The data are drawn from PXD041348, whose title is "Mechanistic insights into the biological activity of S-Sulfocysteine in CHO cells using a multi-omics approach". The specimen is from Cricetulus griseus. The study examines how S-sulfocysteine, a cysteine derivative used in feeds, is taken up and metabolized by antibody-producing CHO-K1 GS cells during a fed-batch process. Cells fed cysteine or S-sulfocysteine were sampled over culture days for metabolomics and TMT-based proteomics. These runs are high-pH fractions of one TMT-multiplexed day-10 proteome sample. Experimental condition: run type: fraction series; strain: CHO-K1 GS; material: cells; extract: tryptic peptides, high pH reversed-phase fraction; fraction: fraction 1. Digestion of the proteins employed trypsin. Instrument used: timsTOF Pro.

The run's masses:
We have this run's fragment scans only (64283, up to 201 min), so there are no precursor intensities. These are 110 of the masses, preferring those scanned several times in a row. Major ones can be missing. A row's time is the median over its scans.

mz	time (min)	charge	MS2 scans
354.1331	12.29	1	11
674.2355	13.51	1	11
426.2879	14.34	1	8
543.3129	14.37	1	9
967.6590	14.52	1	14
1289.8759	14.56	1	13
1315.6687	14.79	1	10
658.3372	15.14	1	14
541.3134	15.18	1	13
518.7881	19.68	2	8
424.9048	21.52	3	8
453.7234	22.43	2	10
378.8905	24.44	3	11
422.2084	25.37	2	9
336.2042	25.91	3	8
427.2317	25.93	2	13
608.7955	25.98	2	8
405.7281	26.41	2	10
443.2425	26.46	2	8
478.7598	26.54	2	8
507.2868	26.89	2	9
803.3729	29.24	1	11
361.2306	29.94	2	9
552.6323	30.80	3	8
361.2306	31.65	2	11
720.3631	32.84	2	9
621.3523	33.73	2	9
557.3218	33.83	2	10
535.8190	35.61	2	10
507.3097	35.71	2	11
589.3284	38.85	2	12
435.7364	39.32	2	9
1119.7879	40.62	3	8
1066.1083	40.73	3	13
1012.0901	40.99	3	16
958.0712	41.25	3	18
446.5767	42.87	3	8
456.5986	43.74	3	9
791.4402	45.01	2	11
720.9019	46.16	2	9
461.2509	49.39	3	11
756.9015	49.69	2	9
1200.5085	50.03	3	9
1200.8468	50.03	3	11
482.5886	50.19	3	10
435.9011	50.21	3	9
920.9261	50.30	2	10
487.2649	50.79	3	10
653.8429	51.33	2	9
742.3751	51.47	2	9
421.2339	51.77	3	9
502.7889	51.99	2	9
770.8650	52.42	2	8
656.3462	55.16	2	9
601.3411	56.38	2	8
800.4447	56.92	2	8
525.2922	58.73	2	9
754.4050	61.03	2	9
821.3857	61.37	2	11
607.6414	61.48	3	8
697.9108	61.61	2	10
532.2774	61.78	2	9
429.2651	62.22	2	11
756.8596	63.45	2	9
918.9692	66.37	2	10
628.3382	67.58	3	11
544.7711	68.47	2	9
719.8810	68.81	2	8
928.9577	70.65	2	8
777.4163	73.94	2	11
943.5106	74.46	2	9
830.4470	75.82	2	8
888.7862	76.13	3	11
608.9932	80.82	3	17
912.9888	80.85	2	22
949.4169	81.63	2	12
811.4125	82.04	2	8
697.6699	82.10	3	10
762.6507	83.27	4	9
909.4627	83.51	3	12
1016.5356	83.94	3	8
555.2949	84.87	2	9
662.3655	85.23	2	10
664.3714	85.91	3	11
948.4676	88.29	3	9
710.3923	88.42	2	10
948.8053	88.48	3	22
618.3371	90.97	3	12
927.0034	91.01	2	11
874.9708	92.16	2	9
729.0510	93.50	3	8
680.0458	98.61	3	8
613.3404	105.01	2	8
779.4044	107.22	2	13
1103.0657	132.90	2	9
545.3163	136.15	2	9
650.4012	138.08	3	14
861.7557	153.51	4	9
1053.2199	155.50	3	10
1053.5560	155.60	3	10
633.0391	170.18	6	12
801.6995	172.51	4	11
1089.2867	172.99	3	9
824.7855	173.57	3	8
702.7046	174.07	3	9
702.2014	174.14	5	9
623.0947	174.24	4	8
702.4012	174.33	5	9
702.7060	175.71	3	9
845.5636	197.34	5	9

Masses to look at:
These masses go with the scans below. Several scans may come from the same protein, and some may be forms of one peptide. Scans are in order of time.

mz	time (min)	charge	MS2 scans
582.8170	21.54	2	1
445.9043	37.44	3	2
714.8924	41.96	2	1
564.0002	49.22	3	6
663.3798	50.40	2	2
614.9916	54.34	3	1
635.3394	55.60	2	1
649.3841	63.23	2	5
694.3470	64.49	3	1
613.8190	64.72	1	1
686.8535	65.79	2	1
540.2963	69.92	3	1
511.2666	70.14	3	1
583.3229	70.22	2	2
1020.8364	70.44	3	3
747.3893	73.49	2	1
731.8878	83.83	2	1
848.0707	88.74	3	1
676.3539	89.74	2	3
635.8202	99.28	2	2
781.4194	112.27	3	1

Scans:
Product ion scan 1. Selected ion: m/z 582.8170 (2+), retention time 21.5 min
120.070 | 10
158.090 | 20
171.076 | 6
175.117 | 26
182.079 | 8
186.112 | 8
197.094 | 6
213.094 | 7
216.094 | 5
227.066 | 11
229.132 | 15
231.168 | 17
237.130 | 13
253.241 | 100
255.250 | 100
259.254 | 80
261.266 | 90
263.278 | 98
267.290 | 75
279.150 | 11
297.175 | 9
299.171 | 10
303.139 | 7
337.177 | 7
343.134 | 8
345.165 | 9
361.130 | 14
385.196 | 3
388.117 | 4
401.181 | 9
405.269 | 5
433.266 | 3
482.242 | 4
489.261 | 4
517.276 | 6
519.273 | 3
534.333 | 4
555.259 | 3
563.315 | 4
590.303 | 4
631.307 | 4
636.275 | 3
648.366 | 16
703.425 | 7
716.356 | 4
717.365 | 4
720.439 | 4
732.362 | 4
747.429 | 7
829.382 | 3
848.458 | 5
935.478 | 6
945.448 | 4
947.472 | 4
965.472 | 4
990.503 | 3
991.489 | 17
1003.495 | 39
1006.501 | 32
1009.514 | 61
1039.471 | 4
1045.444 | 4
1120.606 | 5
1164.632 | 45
Assignment: [+304.2071]-QTNVQDR, probability 0.90
Protein: Sorting nexin-16 (Snx16, G3I4E3)
Fragment annotation: [(158.090, "y1-NH3"), (175.117, "y1"), (401.181, "y3-NH3"), (405.269, "a1"), (433.266, "b1"), (517.276, "y4"), (631.307, "y5"), (648.366, "b3"), (732.362, "y6"), (747.429, "b4"), (990.503, "b6")]

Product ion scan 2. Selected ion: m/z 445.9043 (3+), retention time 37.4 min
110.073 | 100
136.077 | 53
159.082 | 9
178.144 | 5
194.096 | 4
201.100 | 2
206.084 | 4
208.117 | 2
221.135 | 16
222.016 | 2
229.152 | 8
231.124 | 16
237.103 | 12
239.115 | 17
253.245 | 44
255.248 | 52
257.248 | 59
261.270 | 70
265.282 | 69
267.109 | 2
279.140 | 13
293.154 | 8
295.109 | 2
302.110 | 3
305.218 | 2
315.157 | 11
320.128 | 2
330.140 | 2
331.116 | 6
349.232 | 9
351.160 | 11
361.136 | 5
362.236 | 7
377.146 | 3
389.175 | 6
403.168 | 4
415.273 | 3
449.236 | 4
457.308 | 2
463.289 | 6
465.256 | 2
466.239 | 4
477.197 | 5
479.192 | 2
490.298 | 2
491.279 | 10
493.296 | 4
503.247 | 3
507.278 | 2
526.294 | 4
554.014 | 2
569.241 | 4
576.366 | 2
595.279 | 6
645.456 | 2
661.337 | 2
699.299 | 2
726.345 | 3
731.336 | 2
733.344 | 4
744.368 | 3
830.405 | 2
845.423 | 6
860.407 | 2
Assignment: [+304.2071]-GELHEQYR, probability 0.85
Protein: Dedicator of cytokinesis protein 8 isoform X2 (Dock8, A0A9J7JGN6)
Fragment annotation: [(110.073, "immonium H"), (136.077, "immonium Y"), (362.236, "b1"), (463.289, "a2"), (466.239, "y3"), (491.279, "b2"), (576.366, "a3"), (595.279, "y4"), (845.423, "y6")]

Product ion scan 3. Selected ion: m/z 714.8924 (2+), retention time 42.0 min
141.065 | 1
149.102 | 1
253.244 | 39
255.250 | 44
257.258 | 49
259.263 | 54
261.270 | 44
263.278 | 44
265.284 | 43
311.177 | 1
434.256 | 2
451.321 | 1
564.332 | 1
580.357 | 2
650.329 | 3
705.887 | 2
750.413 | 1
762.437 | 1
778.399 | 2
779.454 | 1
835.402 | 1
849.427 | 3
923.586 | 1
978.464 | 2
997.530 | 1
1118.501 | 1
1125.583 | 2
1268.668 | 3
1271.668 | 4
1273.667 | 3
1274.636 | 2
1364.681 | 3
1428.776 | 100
Assignment: [+304.2071]-EESQAEK[+304.2071], probability 0.70
Fragment annotation: [(434.256, "b1"), (451.321, "y1"), (580.357, "y2"), (650.329, "b3"), (705.887, "parent-H2O(2+)"), (762.437, "y4-NH3"), (778.399, "b4"), (779.454, "y4"), (849.427, "b5"), (978.464, "b6"), (1428.776, "parent")]

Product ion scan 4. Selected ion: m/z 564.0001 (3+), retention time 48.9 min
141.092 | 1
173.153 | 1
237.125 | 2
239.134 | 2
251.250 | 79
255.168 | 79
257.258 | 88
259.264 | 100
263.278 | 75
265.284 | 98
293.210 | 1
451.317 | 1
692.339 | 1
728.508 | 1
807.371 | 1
Assignment: none found

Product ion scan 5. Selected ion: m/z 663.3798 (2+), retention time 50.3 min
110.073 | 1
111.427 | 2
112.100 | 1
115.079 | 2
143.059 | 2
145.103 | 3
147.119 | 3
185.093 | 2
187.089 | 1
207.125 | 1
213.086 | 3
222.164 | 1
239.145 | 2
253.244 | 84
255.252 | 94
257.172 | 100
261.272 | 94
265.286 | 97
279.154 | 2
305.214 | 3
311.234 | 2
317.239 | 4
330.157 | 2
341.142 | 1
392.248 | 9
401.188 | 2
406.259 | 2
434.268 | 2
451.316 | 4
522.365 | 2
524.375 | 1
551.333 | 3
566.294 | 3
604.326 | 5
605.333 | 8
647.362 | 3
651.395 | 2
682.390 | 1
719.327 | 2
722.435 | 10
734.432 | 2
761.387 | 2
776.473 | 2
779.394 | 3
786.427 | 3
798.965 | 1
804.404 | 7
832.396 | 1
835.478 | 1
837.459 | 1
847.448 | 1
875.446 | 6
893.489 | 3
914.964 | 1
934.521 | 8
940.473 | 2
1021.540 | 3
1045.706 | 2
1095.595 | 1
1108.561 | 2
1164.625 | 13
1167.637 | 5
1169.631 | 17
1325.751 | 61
Assignment: [+304.2071]-SPDAEAK[+304.2071], probability 0.90
Protein: DnaJ homolog subfamily B member 9 (DNAJB9, G3H0N9)
Fragment annotation: [(305.214, "intact tag"), (392.248, "b1"), (451.316, "y1"), (522.365, "y2"), (604.326, "b3"), (651.395, "y3"), (722.435, "y4"), (804.404, "b5"), (837.459, "y5"), (847.448, "a6"), (875.446, "b6"), (934.521, "y6"), (1325.751, "parent")]

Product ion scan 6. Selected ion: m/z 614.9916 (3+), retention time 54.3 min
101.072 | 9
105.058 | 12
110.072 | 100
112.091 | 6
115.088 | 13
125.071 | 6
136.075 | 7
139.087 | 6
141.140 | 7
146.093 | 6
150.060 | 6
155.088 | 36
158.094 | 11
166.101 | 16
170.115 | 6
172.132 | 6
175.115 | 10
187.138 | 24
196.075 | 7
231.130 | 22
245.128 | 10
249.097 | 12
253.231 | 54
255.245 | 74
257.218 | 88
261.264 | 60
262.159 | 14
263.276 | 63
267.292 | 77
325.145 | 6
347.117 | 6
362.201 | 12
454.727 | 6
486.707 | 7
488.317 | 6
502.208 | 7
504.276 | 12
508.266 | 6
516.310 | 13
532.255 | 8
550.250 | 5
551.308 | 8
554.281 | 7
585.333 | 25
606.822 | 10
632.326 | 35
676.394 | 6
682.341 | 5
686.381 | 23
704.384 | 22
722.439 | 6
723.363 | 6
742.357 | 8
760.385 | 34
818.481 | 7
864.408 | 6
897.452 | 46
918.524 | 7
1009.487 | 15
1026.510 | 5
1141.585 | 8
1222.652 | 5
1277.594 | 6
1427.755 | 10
Assignment: [+304.2071]-GPGSTLEHQQEISR, probability 0.99
Protein: Serine/threonine-protein kinase MRCK beta (Cdc42bpb, A0A9J7JRI3)
Fragment annotation: [(101.072, "immonium Q"), (110.072, "immonium H"), (158.094, "y1-NH3"), (245.128, "y2-NH3"), (488.317, "a3"), (504.276, "y4"), (516.310, "b3"), (585.333, "b4-H2O"), (632.326, "y5"), (676.394, "a5"), (686.381, "b5-H2O"), (704.384, "b5"), (760.385, "y6"), (897.452, "y7"), (1009.487, "y8-NH3"), (1026.510, "y8")]

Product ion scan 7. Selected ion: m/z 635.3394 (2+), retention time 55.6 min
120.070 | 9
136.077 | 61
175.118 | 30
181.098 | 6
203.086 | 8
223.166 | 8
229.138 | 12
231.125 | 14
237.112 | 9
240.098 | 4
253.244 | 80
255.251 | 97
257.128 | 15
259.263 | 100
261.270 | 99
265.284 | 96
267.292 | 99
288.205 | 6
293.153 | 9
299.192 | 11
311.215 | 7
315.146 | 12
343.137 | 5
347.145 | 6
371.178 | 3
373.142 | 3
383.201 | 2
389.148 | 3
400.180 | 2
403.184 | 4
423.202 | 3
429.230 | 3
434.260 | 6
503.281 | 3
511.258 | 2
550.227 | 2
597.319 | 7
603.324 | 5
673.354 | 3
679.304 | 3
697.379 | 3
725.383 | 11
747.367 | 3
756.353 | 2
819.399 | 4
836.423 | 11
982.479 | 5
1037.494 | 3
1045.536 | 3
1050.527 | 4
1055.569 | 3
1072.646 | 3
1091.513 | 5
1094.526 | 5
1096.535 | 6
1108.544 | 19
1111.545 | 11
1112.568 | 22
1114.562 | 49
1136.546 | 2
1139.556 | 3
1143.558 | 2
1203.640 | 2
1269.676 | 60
Assignment: [+304.2071]-EYQQELR, probability 0.50
Protein: Dedicator of cytokinesis protein 8 isoform X2 (Dock8, A0A9J7JGN6), if the peptide is right
Fragment annotation: [(136.077, "immonium Y"), (175.118, "y1"), (288.205, "y2"), (434.260, "b1"), (597.319, "b2"), (673.354, "y5"), (697.379, "a3"), (725.383, "b3"), (819.399, "y6-NH3"), (836.423, "y6"), (982.479, "b5"), (1269.676, "parent")]

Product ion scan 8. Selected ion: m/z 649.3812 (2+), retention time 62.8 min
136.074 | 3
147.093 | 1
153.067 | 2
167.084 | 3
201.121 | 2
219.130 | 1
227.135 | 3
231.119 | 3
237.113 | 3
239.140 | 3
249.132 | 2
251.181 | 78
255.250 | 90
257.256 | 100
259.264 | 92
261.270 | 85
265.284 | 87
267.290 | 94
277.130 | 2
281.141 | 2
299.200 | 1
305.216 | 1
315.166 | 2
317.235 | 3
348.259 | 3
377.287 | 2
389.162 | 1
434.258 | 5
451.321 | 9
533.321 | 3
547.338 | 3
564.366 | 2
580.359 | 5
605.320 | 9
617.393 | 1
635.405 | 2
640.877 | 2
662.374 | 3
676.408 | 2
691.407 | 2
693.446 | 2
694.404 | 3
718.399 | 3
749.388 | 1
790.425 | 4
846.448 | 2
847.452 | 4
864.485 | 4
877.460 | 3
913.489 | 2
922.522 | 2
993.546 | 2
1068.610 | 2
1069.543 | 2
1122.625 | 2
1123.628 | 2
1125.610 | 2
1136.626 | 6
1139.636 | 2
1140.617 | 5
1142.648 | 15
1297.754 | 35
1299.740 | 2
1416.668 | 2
Assignment: [+304.2071]-DAGGIEK[+304.2071], probability 0.35 or [+304.2071]-AGGDLEK[+304.2071], probability 0.10
More than one peptide fits the precursor and some of the fragments.
Fragment annotation (top candidate): [(305.216, "intact tag"), (451.321, "y1"), (580.359, "y2"), (605.320, "b4"), (640.877, "parent-NH3(2+)"), (676.408, "y3-NH3"), (693.446, "y3"), (718.399, "b5"), (847.452, "b6"), (1297.754, "parent")]

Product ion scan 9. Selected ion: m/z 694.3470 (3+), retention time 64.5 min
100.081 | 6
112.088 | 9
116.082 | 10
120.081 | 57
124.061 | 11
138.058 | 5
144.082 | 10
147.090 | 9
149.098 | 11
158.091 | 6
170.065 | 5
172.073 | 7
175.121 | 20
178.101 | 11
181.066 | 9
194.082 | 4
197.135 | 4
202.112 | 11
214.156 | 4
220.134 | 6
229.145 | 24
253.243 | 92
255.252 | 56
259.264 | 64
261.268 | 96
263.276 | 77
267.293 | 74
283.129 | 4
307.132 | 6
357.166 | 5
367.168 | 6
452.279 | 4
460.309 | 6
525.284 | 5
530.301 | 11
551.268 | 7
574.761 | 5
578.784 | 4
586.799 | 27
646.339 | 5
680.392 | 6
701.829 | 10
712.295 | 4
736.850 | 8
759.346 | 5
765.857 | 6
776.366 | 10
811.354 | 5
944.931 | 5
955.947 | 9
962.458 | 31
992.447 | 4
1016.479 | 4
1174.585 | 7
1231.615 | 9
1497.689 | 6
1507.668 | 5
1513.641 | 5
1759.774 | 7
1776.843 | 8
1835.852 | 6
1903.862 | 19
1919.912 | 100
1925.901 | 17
Assignment: no peptide assigned

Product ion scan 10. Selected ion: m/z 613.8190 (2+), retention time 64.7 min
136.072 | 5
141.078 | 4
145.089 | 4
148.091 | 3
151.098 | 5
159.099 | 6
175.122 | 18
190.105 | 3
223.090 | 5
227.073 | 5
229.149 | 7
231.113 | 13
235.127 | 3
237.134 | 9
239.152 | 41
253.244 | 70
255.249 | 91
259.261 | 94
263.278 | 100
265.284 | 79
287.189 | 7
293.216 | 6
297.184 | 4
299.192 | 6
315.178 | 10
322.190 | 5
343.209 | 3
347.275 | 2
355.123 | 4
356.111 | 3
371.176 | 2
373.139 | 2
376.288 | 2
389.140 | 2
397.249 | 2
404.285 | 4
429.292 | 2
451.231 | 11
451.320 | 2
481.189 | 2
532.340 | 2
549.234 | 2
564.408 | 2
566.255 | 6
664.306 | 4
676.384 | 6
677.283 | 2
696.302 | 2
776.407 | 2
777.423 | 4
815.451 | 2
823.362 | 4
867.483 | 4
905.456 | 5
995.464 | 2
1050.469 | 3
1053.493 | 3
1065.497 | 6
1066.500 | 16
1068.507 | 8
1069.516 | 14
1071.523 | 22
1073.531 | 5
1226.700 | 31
Assignment: [+304.2071]-VQEDEFR, probability 0.90
Protein: Prostaglandin F2 receptor negative regulator (Ptgfrn, A0A9J7J584)
Fragment annotation: [(175.122, "y1"), (322.190, "y2"), (376.288, "a1"), (404.285, "b1"), (451.231, "y3"), (532.340, "b2"), (549.234, "y4-NH3"), (566.255, "y4"), (677.283, "y5-H2O"), (776.407, "b4"), (823.362, "y6"), (905.456, "b5")]

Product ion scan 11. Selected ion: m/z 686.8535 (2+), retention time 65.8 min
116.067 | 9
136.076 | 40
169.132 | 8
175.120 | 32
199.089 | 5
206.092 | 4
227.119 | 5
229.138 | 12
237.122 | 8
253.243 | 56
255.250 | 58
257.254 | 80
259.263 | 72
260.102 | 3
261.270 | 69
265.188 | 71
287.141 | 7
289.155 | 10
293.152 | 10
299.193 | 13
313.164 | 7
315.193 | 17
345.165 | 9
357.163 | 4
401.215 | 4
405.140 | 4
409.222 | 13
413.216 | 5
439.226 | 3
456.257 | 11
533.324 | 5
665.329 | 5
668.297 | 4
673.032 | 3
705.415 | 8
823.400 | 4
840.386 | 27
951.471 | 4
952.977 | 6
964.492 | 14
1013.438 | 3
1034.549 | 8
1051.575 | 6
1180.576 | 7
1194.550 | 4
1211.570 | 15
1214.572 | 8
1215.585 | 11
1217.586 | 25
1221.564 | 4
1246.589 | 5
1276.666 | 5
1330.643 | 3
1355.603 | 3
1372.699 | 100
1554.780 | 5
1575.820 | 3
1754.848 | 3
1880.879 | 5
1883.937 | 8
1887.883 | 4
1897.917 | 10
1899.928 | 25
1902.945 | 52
Assignment: [+304.2071]-LDTAGSDAYR, probability 0.90
Protein: Prostaglandin F2 receptor negative regulator (Ptgfrn, A0A9J7J584)
Fragment annotation: [(136.076, "immonium Y"), (175.120, "y1"), (409.222, "y3"), (533.324, "b2"), (668.297, "y6"), (705.415, "b4"), (840.386, "y8"), (964.492, "b7"), (1180.576, "b9-H2O"), (1372.699, "parent")]

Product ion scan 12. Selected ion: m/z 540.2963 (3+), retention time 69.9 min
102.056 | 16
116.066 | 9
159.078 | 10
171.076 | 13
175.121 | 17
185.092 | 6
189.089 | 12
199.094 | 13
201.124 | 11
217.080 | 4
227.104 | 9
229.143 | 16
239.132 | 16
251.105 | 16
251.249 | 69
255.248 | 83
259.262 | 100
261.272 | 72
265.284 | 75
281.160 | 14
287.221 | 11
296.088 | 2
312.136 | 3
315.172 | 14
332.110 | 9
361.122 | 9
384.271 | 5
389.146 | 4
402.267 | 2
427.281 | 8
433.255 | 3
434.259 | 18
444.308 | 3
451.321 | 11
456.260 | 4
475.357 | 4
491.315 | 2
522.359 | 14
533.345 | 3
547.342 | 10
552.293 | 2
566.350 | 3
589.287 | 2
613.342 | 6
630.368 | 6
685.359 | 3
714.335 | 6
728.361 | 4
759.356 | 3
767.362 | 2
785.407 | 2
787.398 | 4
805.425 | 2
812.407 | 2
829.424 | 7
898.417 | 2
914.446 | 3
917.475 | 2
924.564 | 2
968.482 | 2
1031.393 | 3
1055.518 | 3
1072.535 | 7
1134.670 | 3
Assignment: [+304.2071]-ELPETDADLRR, probability 0.90
Protein: Histone PARylation factor 1 (A0A8C2QKW0)
Fragment annotation: [(102.056, "immonium E"), (175.121, "y1"), (427.281, "y3-NH3"), (434.259, "b1"), (444.308, "y3"), (547.342, "b2"), (613.342, "y5-NH3"), (630.368, "y5"), (728.361, "y6-NH3"), (829.424, "y7-NH3"), (1055.518, "y9-NH3"), (1072.535, "y9")]

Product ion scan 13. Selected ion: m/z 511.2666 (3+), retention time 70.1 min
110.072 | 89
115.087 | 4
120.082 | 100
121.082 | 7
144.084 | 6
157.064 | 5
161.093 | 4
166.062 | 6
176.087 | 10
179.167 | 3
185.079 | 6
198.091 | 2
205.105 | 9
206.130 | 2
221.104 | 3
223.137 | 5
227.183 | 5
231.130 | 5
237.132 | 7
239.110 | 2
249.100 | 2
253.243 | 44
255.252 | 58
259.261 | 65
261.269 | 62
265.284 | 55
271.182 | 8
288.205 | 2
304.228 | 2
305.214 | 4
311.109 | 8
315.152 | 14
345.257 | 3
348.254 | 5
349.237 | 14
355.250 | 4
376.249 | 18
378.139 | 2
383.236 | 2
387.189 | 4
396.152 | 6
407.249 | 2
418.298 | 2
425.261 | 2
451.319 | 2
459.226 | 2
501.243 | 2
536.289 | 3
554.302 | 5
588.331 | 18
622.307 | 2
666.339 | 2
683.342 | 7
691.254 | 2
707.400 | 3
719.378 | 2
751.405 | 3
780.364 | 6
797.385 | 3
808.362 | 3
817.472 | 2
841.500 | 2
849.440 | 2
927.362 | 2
Assignment: [+304.2071]-APDFNEEHLR, probability 0.99
Protein: Dedicator of cytokinesis protein 8 isoform X2 (Dock8, A0A9J7JGN6)
Fragment annotation: [(110.072, "immonium H"), (120.082, "immonium F"), (288.205, "y2"), (305.214, "intact tag"), (348.254, "a1"), (376.249, "b1"), (378.139, "internal EEH-H2O"), (396.152, "internal EEH"), (407.249, "y3-H2O"), (425.261, "y3"), (536.289, "y4-H2O"), (554.302, "y4"), (588.331, "b3"), (683.342, "y5"), (780.364, "y6-NH3"), (797.385, "y6"), (849.440, "b5")]

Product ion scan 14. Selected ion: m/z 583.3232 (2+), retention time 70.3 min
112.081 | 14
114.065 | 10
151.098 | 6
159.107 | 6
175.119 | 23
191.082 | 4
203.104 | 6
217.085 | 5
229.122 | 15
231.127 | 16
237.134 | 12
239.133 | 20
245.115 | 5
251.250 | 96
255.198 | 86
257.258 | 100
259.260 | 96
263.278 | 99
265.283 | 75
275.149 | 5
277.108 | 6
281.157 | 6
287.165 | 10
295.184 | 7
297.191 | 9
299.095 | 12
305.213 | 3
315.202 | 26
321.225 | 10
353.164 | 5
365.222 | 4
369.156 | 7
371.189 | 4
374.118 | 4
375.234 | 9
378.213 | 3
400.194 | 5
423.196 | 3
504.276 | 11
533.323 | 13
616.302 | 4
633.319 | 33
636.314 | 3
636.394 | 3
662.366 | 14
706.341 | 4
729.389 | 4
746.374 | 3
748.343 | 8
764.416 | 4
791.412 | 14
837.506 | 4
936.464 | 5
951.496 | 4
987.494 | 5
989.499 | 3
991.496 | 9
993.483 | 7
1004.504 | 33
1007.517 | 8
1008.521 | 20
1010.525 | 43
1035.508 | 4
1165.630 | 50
Assignment: [+304.2071]-LDEEISR, probability 0.75
Protein: KH domain-containing RNA-binding protein QKI (LOC118238127, A0A8C2LXQ9), if the peptide is right
Fragment annotation: [(175.119, "y1"), (305.213, "intact tag"), (375.234, "y3"), (504.276, "y4"), (533.323, "b2"), (633.319, "y5"), (662.366, "b3"), (748.343, "y6"), (791.412, "b4"), (1165.630, "parent")]

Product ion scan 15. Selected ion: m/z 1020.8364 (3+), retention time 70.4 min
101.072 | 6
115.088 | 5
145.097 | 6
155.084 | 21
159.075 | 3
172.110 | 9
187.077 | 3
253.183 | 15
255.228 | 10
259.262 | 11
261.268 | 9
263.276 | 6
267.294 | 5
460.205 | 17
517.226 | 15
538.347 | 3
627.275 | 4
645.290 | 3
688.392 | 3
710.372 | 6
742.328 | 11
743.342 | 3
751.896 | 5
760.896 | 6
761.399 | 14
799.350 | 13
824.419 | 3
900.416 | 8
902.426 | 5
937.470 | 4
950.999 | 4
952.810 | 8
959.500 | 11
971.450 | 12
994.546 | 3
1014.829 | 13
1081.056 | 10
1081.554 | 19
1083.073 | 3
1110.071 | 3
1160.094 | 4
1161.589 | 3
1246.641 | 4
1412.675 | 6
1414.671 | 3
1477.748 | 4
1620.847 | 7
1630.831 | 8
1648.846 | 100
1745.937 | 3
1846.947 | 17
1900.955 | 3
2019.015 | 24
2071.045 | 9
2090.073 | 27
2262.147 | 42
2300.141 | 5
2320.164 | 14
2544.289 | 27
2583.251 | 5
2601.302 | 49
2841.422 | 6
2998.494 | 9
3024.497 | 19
Assignment: [+304.2071]-SRVEEPSGTATTQPTATAATGPQGPGTGE, probability 0.90
Protein: Forkhead box protein K1 (Foxk1, A0A8C2QML7)
Fragment annotation: [(101.072, "immonium Q"), (159.075, "internal GT"), (460.205, "y5"), (517.226, "y6"), (627.275, "y7-H2O"), (645.290, "y7"), (710.372, "b11(2+)"), (742.328, "y8"), (751.896, "b12-H2O(2+)"), (760.896, "b12(2+)"), (799.350, "y9"), (900.416, "y10"), (950.999, "b16-NH3(2+)"), (959.500, "b16(2+)"), (971.450, "y11"), (1014.829, "parent-H2O(3+)"), (1081.056, "b19(2+)"), (1081.554, "b19(2+) iso1"), (1160.094, "b21(2+)"), (1412.675, "y16"), (1620.847, "a13"), (1630.831, "b13-H2O"), (1648.846, "b13"), (1846.947, "b15"), (1900.955, "b16-NH3"), (2019.015, "b17"), (2090.073, "b18"), (2262.147, "b20"), (2544.289, "b23"), (2601.302, "b24")]

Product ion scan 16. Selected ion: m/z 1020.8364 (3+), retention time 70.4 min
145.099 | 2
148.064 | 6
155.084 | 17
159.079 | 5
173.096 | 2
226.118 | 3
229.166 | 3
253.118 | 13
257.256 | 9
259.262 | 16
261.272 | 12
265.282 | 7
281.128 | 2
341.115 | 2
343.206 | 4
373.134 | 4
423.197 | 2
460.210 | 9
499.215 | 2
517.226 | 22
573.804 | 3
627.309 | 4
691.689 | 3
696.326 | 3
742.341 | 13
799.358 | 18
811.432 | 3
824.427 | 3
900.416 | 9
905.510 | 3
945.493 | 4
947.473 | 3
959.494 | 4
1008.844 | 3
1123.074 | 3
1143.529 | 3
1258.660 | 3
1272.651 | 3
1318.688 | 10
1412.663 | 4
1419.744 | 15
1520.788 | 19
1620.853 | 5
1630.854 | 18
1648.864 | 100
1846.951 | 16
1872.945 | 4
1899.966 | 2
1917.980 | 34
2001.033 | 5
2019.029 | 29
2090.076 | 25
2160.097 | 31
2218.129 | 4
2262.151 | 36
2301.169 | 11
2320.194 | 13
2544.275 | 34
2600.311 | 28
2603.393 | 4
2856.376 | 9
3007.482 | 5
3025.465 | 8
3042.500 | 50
The same precursor as scan 15 and at about the same time. Recurring here: scan 15's b20, b23, y5, y6, y8, y9, y10 and y16.
Assignment: [+304.2071]-SRVEEPSGTATTQPTATAATGPQGPGTGE, probability 0.99
Protein: Forkhead box protein K1 (Foxk1, A0A8C2QML7)
Fragment annotation: [(226.118, "internal QP"), (460.210, "y5"), (499.215, "y6-H2O"), (517.226, "y6"), (573.804, "b8(2+)"), (742.341, "y8"), (799.358, "y9"), (900.416, "y10"), (905.510, "b5"), (959.494, "b16(2+)"), (1123.074, "b20-NH3(2+)"), (1143.529, "y13"), (1272.651, "b23(2+)"), (1318.688, "b10"), (1412.663, "y16"), (1419.744, "b11"), (1520.788, "b12"), (1620.853, "a13"), (1630.854, "b13-H2O"), (1648.864, "b13"), (1846.951, "b15"), (1899.966, "b16-H2O"), (1917.980, "b16"), (2001.033, "b17-H2O"), (2019.029, "b17"), (2090.076, "b18"), (2262.151, "b20"), (2301.169, "b21-H2O"), (2544.275, "b23")]

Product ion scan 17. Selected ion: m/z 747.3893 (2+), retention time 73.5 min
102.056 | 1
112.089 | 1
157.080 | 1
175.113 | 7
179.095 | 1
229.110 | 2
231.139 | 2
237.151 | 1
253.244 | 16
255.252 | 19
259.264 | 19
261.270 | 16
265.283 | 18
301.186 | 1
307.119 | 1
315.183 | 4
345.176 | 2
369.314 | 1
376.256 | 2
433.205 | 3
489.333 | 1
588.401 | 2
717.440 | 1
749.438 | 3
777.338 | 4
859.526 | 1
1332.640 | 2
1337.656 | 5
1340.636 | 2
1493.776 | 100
Assignment: [+304.2071]-AIVEAASDEER, probability 0.90
Protein: Histone PARylation factor 1 (A0A8C2QKW0)
Fragment annotation: [(102.056, "immonium E"), (376.256, "b1"), (433.205, "y3"), (489.333, "b2"), (588.401, "b3"), (717.440, "b4"), (777.338, "y7"), (859.526, "b6"), (1493.776, "parent")]

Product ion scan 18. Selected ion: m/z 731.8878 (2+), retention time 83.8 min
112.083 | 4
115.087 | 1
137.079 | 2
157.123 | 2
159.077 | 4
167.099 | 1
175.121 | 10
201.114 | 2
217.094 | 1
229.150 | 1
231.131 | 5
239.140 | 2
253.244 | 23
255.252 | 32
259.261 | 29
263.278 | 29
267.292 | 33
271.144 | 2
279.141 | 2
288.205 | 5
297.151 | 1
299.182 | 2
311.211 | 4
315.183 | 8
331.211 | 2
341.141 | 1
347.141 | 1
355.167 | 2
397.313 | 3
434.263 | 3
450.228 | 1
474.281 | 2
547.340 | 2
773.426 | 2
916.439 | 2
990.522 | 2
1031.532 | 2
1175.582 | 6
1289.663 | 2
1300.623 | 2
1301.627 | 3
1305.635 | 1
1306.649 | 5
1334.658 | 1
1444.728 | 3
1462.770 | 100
Against scan 12, the neutral mass is about 156.11 Da lighter. Recurring here: that scan's b1, b2 and y1. Moved by the same mass: that scan's y3 to 288.205 (y2 here), y9 to 916.439 (y8 here).
Assignment: [+304.2071]-ELPETDADLR, probability 0.65
Protein: Histone PARylation factor 1 (A0A8C2QKW0), if the peptide is right
Fragment annotation: [(175.121, "y1"), (288.205, "y2"), (434.263, "b1"), (547.340, "b2"), (773.426, "b4"), (916.439, "y8"), (1175.582, "b8"), (1462.770, "parent")]

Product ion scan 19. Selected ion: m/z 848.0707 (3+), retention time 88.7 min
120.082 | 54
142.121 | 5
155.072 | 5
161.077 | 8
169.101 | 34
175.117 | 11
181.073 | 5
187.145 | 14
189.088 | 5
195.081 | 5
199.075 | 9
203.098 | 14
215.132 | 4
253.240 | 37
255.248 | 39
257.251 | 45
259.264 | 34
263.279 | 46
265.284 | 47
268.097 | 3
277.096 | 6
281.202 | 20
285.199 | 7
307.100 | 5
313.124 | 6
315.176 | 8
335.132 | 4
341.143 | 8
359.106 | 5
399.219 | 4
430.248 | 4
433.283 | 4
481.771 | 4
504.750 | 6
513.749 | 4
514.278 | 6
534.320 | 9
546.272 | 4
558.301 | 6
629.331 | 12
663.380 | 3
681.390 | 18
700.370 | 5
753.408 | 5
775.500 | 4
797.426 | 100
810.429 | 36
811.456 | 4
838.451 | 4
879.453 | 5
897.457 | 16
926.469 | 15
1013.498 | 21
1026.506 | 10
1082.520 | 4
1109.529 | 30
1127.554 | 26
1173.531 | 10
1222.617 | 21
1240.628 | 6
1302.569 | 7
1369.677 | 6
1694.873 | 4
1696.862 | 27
Assignment: [+304.2071]-QTFESETLEC[+57.0215]SEPAAQTGPR, probability 0.99
Protein: Dedicator of cytokinesis protein 8 isoform X2 (Dock8, A0A9J7JGN6)
Fragment annotation: [(120.082, "immonium F"), (175.117, "y1"), (315.176, "y6(2+)"), (399.219, "y8(2+)"), (430.248, "y4"), (534.320, "b2"), (558.301, "y5"), (629.331, "y6"), (663.380, "b3-H2O"), (681.390, "b3"), (700.370, "y7"), (797.426, "y8"), (810.429, "b4"), (879.453, "b5-H2O"), (897.457, "b5"), (926.469, "y9"), (1013.498, "y10"), (1026.506, "b6"), (1109.529, "b7-H2O"), (1127.554, "b7"), (1173.531, "y11"), (1222.617, "b8-H2O"), (1240.628, "b8"), (1302.569, "y12"), (1369.677, "b9")]

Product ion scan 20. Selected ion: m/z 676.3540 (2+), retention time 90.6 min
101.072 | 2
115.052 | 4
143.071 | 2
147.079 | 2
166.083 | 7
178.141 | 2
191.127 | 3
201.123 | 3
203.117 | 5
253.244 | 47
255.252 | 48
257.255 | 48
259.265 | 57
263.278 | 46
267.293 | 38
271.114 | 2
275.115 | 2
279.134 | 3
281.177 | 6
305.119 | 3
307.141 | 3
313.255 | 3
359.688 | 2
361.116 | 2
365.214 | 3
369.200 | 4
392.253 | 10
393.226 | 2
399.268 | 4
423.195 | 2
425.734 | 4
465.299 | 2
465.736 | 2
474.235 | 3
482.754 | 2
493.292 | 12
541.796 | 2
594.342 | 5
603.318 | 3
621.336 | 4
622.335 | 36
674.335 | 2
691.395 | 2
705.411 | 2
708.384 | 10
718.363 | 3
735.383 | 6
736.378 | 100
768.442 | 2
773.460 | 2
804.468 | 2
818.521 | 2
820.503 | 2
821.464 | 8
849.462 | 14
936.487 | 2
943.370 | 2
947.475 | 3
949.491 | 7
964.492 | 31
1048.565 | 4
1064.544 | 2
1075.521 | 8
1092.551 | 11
Assignment: [+304.2071]-STENIDQLAG, probability 0.99
Protein: Histone PARylation factor 1 (A0A8C2QKW0)
Fragment annotation: [(101.072, "immonium Q"), (147.079, "y2"), (465.299, "a2"), (493.292, "b2"), (594.342, "a3"), (622.335, "b3"), (708.384, "a4"), (718.363, "b4-H2O"), (736.378, "b4"), (821.464, "a5"), (849.462, "b5"), (947.475, "b6-NH3"), (964.492, "b6"), (1075.521, "b7-NH3"), (1092.551, "b7")]

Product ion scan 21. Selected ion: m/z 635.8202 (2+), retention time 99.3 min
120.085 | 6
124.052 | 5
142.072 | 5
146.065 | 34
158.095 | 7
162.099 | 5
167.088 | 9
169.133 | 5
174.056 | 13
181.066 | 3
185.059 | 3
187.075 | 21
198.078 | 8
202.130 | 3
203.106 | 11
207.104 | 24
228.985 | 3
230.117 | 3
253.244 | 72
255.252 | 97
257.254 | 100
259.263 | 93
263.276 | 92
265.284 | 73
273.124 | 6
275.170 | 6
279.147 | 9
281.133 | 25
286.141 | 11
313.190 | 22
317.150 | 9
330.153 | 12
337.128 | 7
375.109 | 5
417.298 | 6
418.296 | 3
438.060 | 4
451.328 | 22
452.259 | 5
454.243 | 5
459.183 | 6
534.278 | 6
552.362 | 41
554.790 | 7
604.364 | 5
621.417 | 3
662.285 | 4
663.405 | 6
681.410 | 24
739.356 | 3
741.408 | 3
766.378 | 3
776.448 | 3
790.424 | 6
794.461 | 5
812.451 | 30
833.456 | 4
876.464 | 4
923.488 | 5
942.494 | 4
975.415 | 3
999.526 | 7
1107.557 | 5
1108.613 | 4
Assignment: [+42.0106]-MVGEMETK[+304.2071], probability 0.99
Protein: KH domain-containing RNA-binding protein QKI (LOC118238127, A0A8C2LXQ9)
Fragment annotation: [(146.065, "a1"), (174.056, "b1"), (273.124, "b2"), (330.153, "b3"), (451.328, "y1"), (459.183, "b4"), (552.362, "y2"), (663.405, "y3-H2O"), (681.410, "y3"), (812.451, "y4"), (923.488, "y5-H2O")]

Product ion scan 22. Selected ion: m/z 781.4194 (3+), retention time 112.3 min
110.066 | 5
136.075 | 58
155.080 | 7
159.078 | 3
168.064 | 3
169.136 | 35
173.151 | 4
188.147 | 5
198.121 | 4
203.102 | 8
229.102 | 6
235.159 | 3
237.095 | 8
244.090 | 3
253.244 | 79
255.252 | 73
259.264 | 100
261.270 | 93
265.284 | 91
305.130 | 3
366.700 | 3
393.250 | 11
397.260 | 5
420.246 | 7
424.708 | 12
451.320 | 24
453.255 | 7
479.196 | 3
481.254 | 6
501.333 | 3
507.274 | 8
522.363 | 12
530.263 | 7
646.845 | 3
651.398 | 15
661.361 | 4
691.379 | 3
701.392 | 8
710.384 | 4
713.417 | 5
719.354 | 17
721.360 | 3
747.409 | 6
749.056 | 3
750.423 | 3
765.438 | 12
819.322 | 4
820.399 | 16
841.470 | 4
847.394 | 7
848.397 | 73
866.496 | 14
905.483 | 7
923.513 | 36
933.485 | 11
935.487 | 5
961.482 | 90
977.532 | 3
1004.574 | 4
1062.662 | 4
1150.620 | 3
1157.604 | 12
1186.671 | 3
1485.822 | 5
Assignment: [+304.2071]-DSPDELPVYVGTNEAK[+304.2071], probability 0.99
Protein: Histone PARylation factor 1 (A0A8C2QKW0)
Fragment annotation: [(136.075, "immonium Y"), (420.246, "b1"), (451.320, "y1"), (453.255, "y6-H2O(2+)"), (507.274, "b2"), (522.363, "y2"), (651.398, "y3"), (719.354, "b4"), (765.438, "y4"), (820.399, "a5"), (848.397, "b5"), (866.496, "y5"), (923.513, "y6"), (933.485, "a6"), (961.482, "b6"), (1004.574, "y7-H2O"), (1157.604, "b8")]

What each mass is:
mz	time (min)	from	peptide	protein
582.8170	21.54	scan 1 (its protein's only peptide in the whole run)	[+304.2071]-QTNVQDR	Snx16 (rests on one peptide)
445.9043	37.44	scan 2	[+304.2071]-GELHEQYR	Dock8
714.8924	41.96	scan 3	[+304.2071]-EESQAEK[+304.2071] (uncertain)	-
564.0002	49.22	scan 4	unassigned	-
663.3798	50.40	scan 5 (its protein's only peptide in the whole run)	[+304.2071]-SPDAEAK[+304.2071]	DNAJB9 (rests on one peptide)
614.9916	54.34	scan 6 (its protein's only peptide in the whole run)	[+304.2071]-GPGSTLEHQQEISR	Cdc42bpb (rests on one peptide)
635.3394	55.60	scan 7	[+304.2071]-EYQQELR (uncertain)	Dock8, if the peptide is right
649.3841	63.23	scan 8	[+304.2071]-DAGGIEK[+304.2071] (only a guess)	-
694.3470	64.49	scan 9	unassigned	-
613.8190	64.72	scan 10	[+304.2071]-VQEDEFR	Ptgfrn
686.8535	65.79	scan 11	[+304.2071]-LDTAGSDAYR	Ptgfrn
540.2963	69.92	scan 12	[+304.2071]-ELPETDADLRR	Histone PARylation factor 1 (A0A8C2QKW0)
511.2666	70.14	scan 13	[+304.2071]-APDFNEEHLR	Dock8
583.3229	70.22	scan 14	[+304.2071]-LDEEISR (uncertain)	KH domain-containing RNA-binding protein QKI (A0A8C2LXQ9), if the peptide is right
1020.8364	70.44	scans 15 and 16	[+304.2071]-SRVEEPSGTATTQPTATAATGPQGPGTGE	Foxk1
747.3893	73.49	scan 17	[+304.2071]-AIVEAASDEER	Histone PARylation factor 1 (A0A8C2QKW0)
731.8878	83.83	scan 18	[+304.2071]-ELPETDADLR (uncertain)	Histone PARylation factor 1 (A0A8C2QKW0), if the peptide is right
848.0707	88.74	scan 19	[+304.2071]-QTFESETLEC[+57.0215]SEPAAQTGPR	Dock8
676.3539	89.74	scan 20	[+304.2071]-STENIDQLAG	Histone PARylation factor 1 (A0A8C2QKW0)
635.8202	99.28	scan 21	[+42.0106]-MVGEMETK[+304.2071]	KH domain-containing RNA-binding protein QKI (A0A8C2LXQ9)
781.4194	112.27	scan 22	[+304.2071]-DSPDELPVYVGTNEAK[+304.2071]	Histone PARylation factor 1 (A0A8C2QKW0)

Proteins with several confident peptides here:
- Scans 2, 13 and 19: 3 peptides of Dedicator of cytokinesis protein 8 isoform X2 (Dock8, A0A9J7JGN6). These scans cover residues 161-180, 1590-1599 and 1935-1942 of its 2127 residues. Scan 7 may belong here too.
- Scans 10 and 11: 2 peptides of Prostaglandin F2 receptor negative regulator (Ptgfrn, A0A9J7J584). These scans cover residues 377-386 and 789-795 of its 1035 residues.
- Scans 12, 17, 20 and 22: 4 peptides of Histone PARylation factor 1 (A0A8C2QKW0). These scans cover residues 134-149, 240-250, 254-264 and 337-346 of its 346 residues. Scan 18 may belong here too.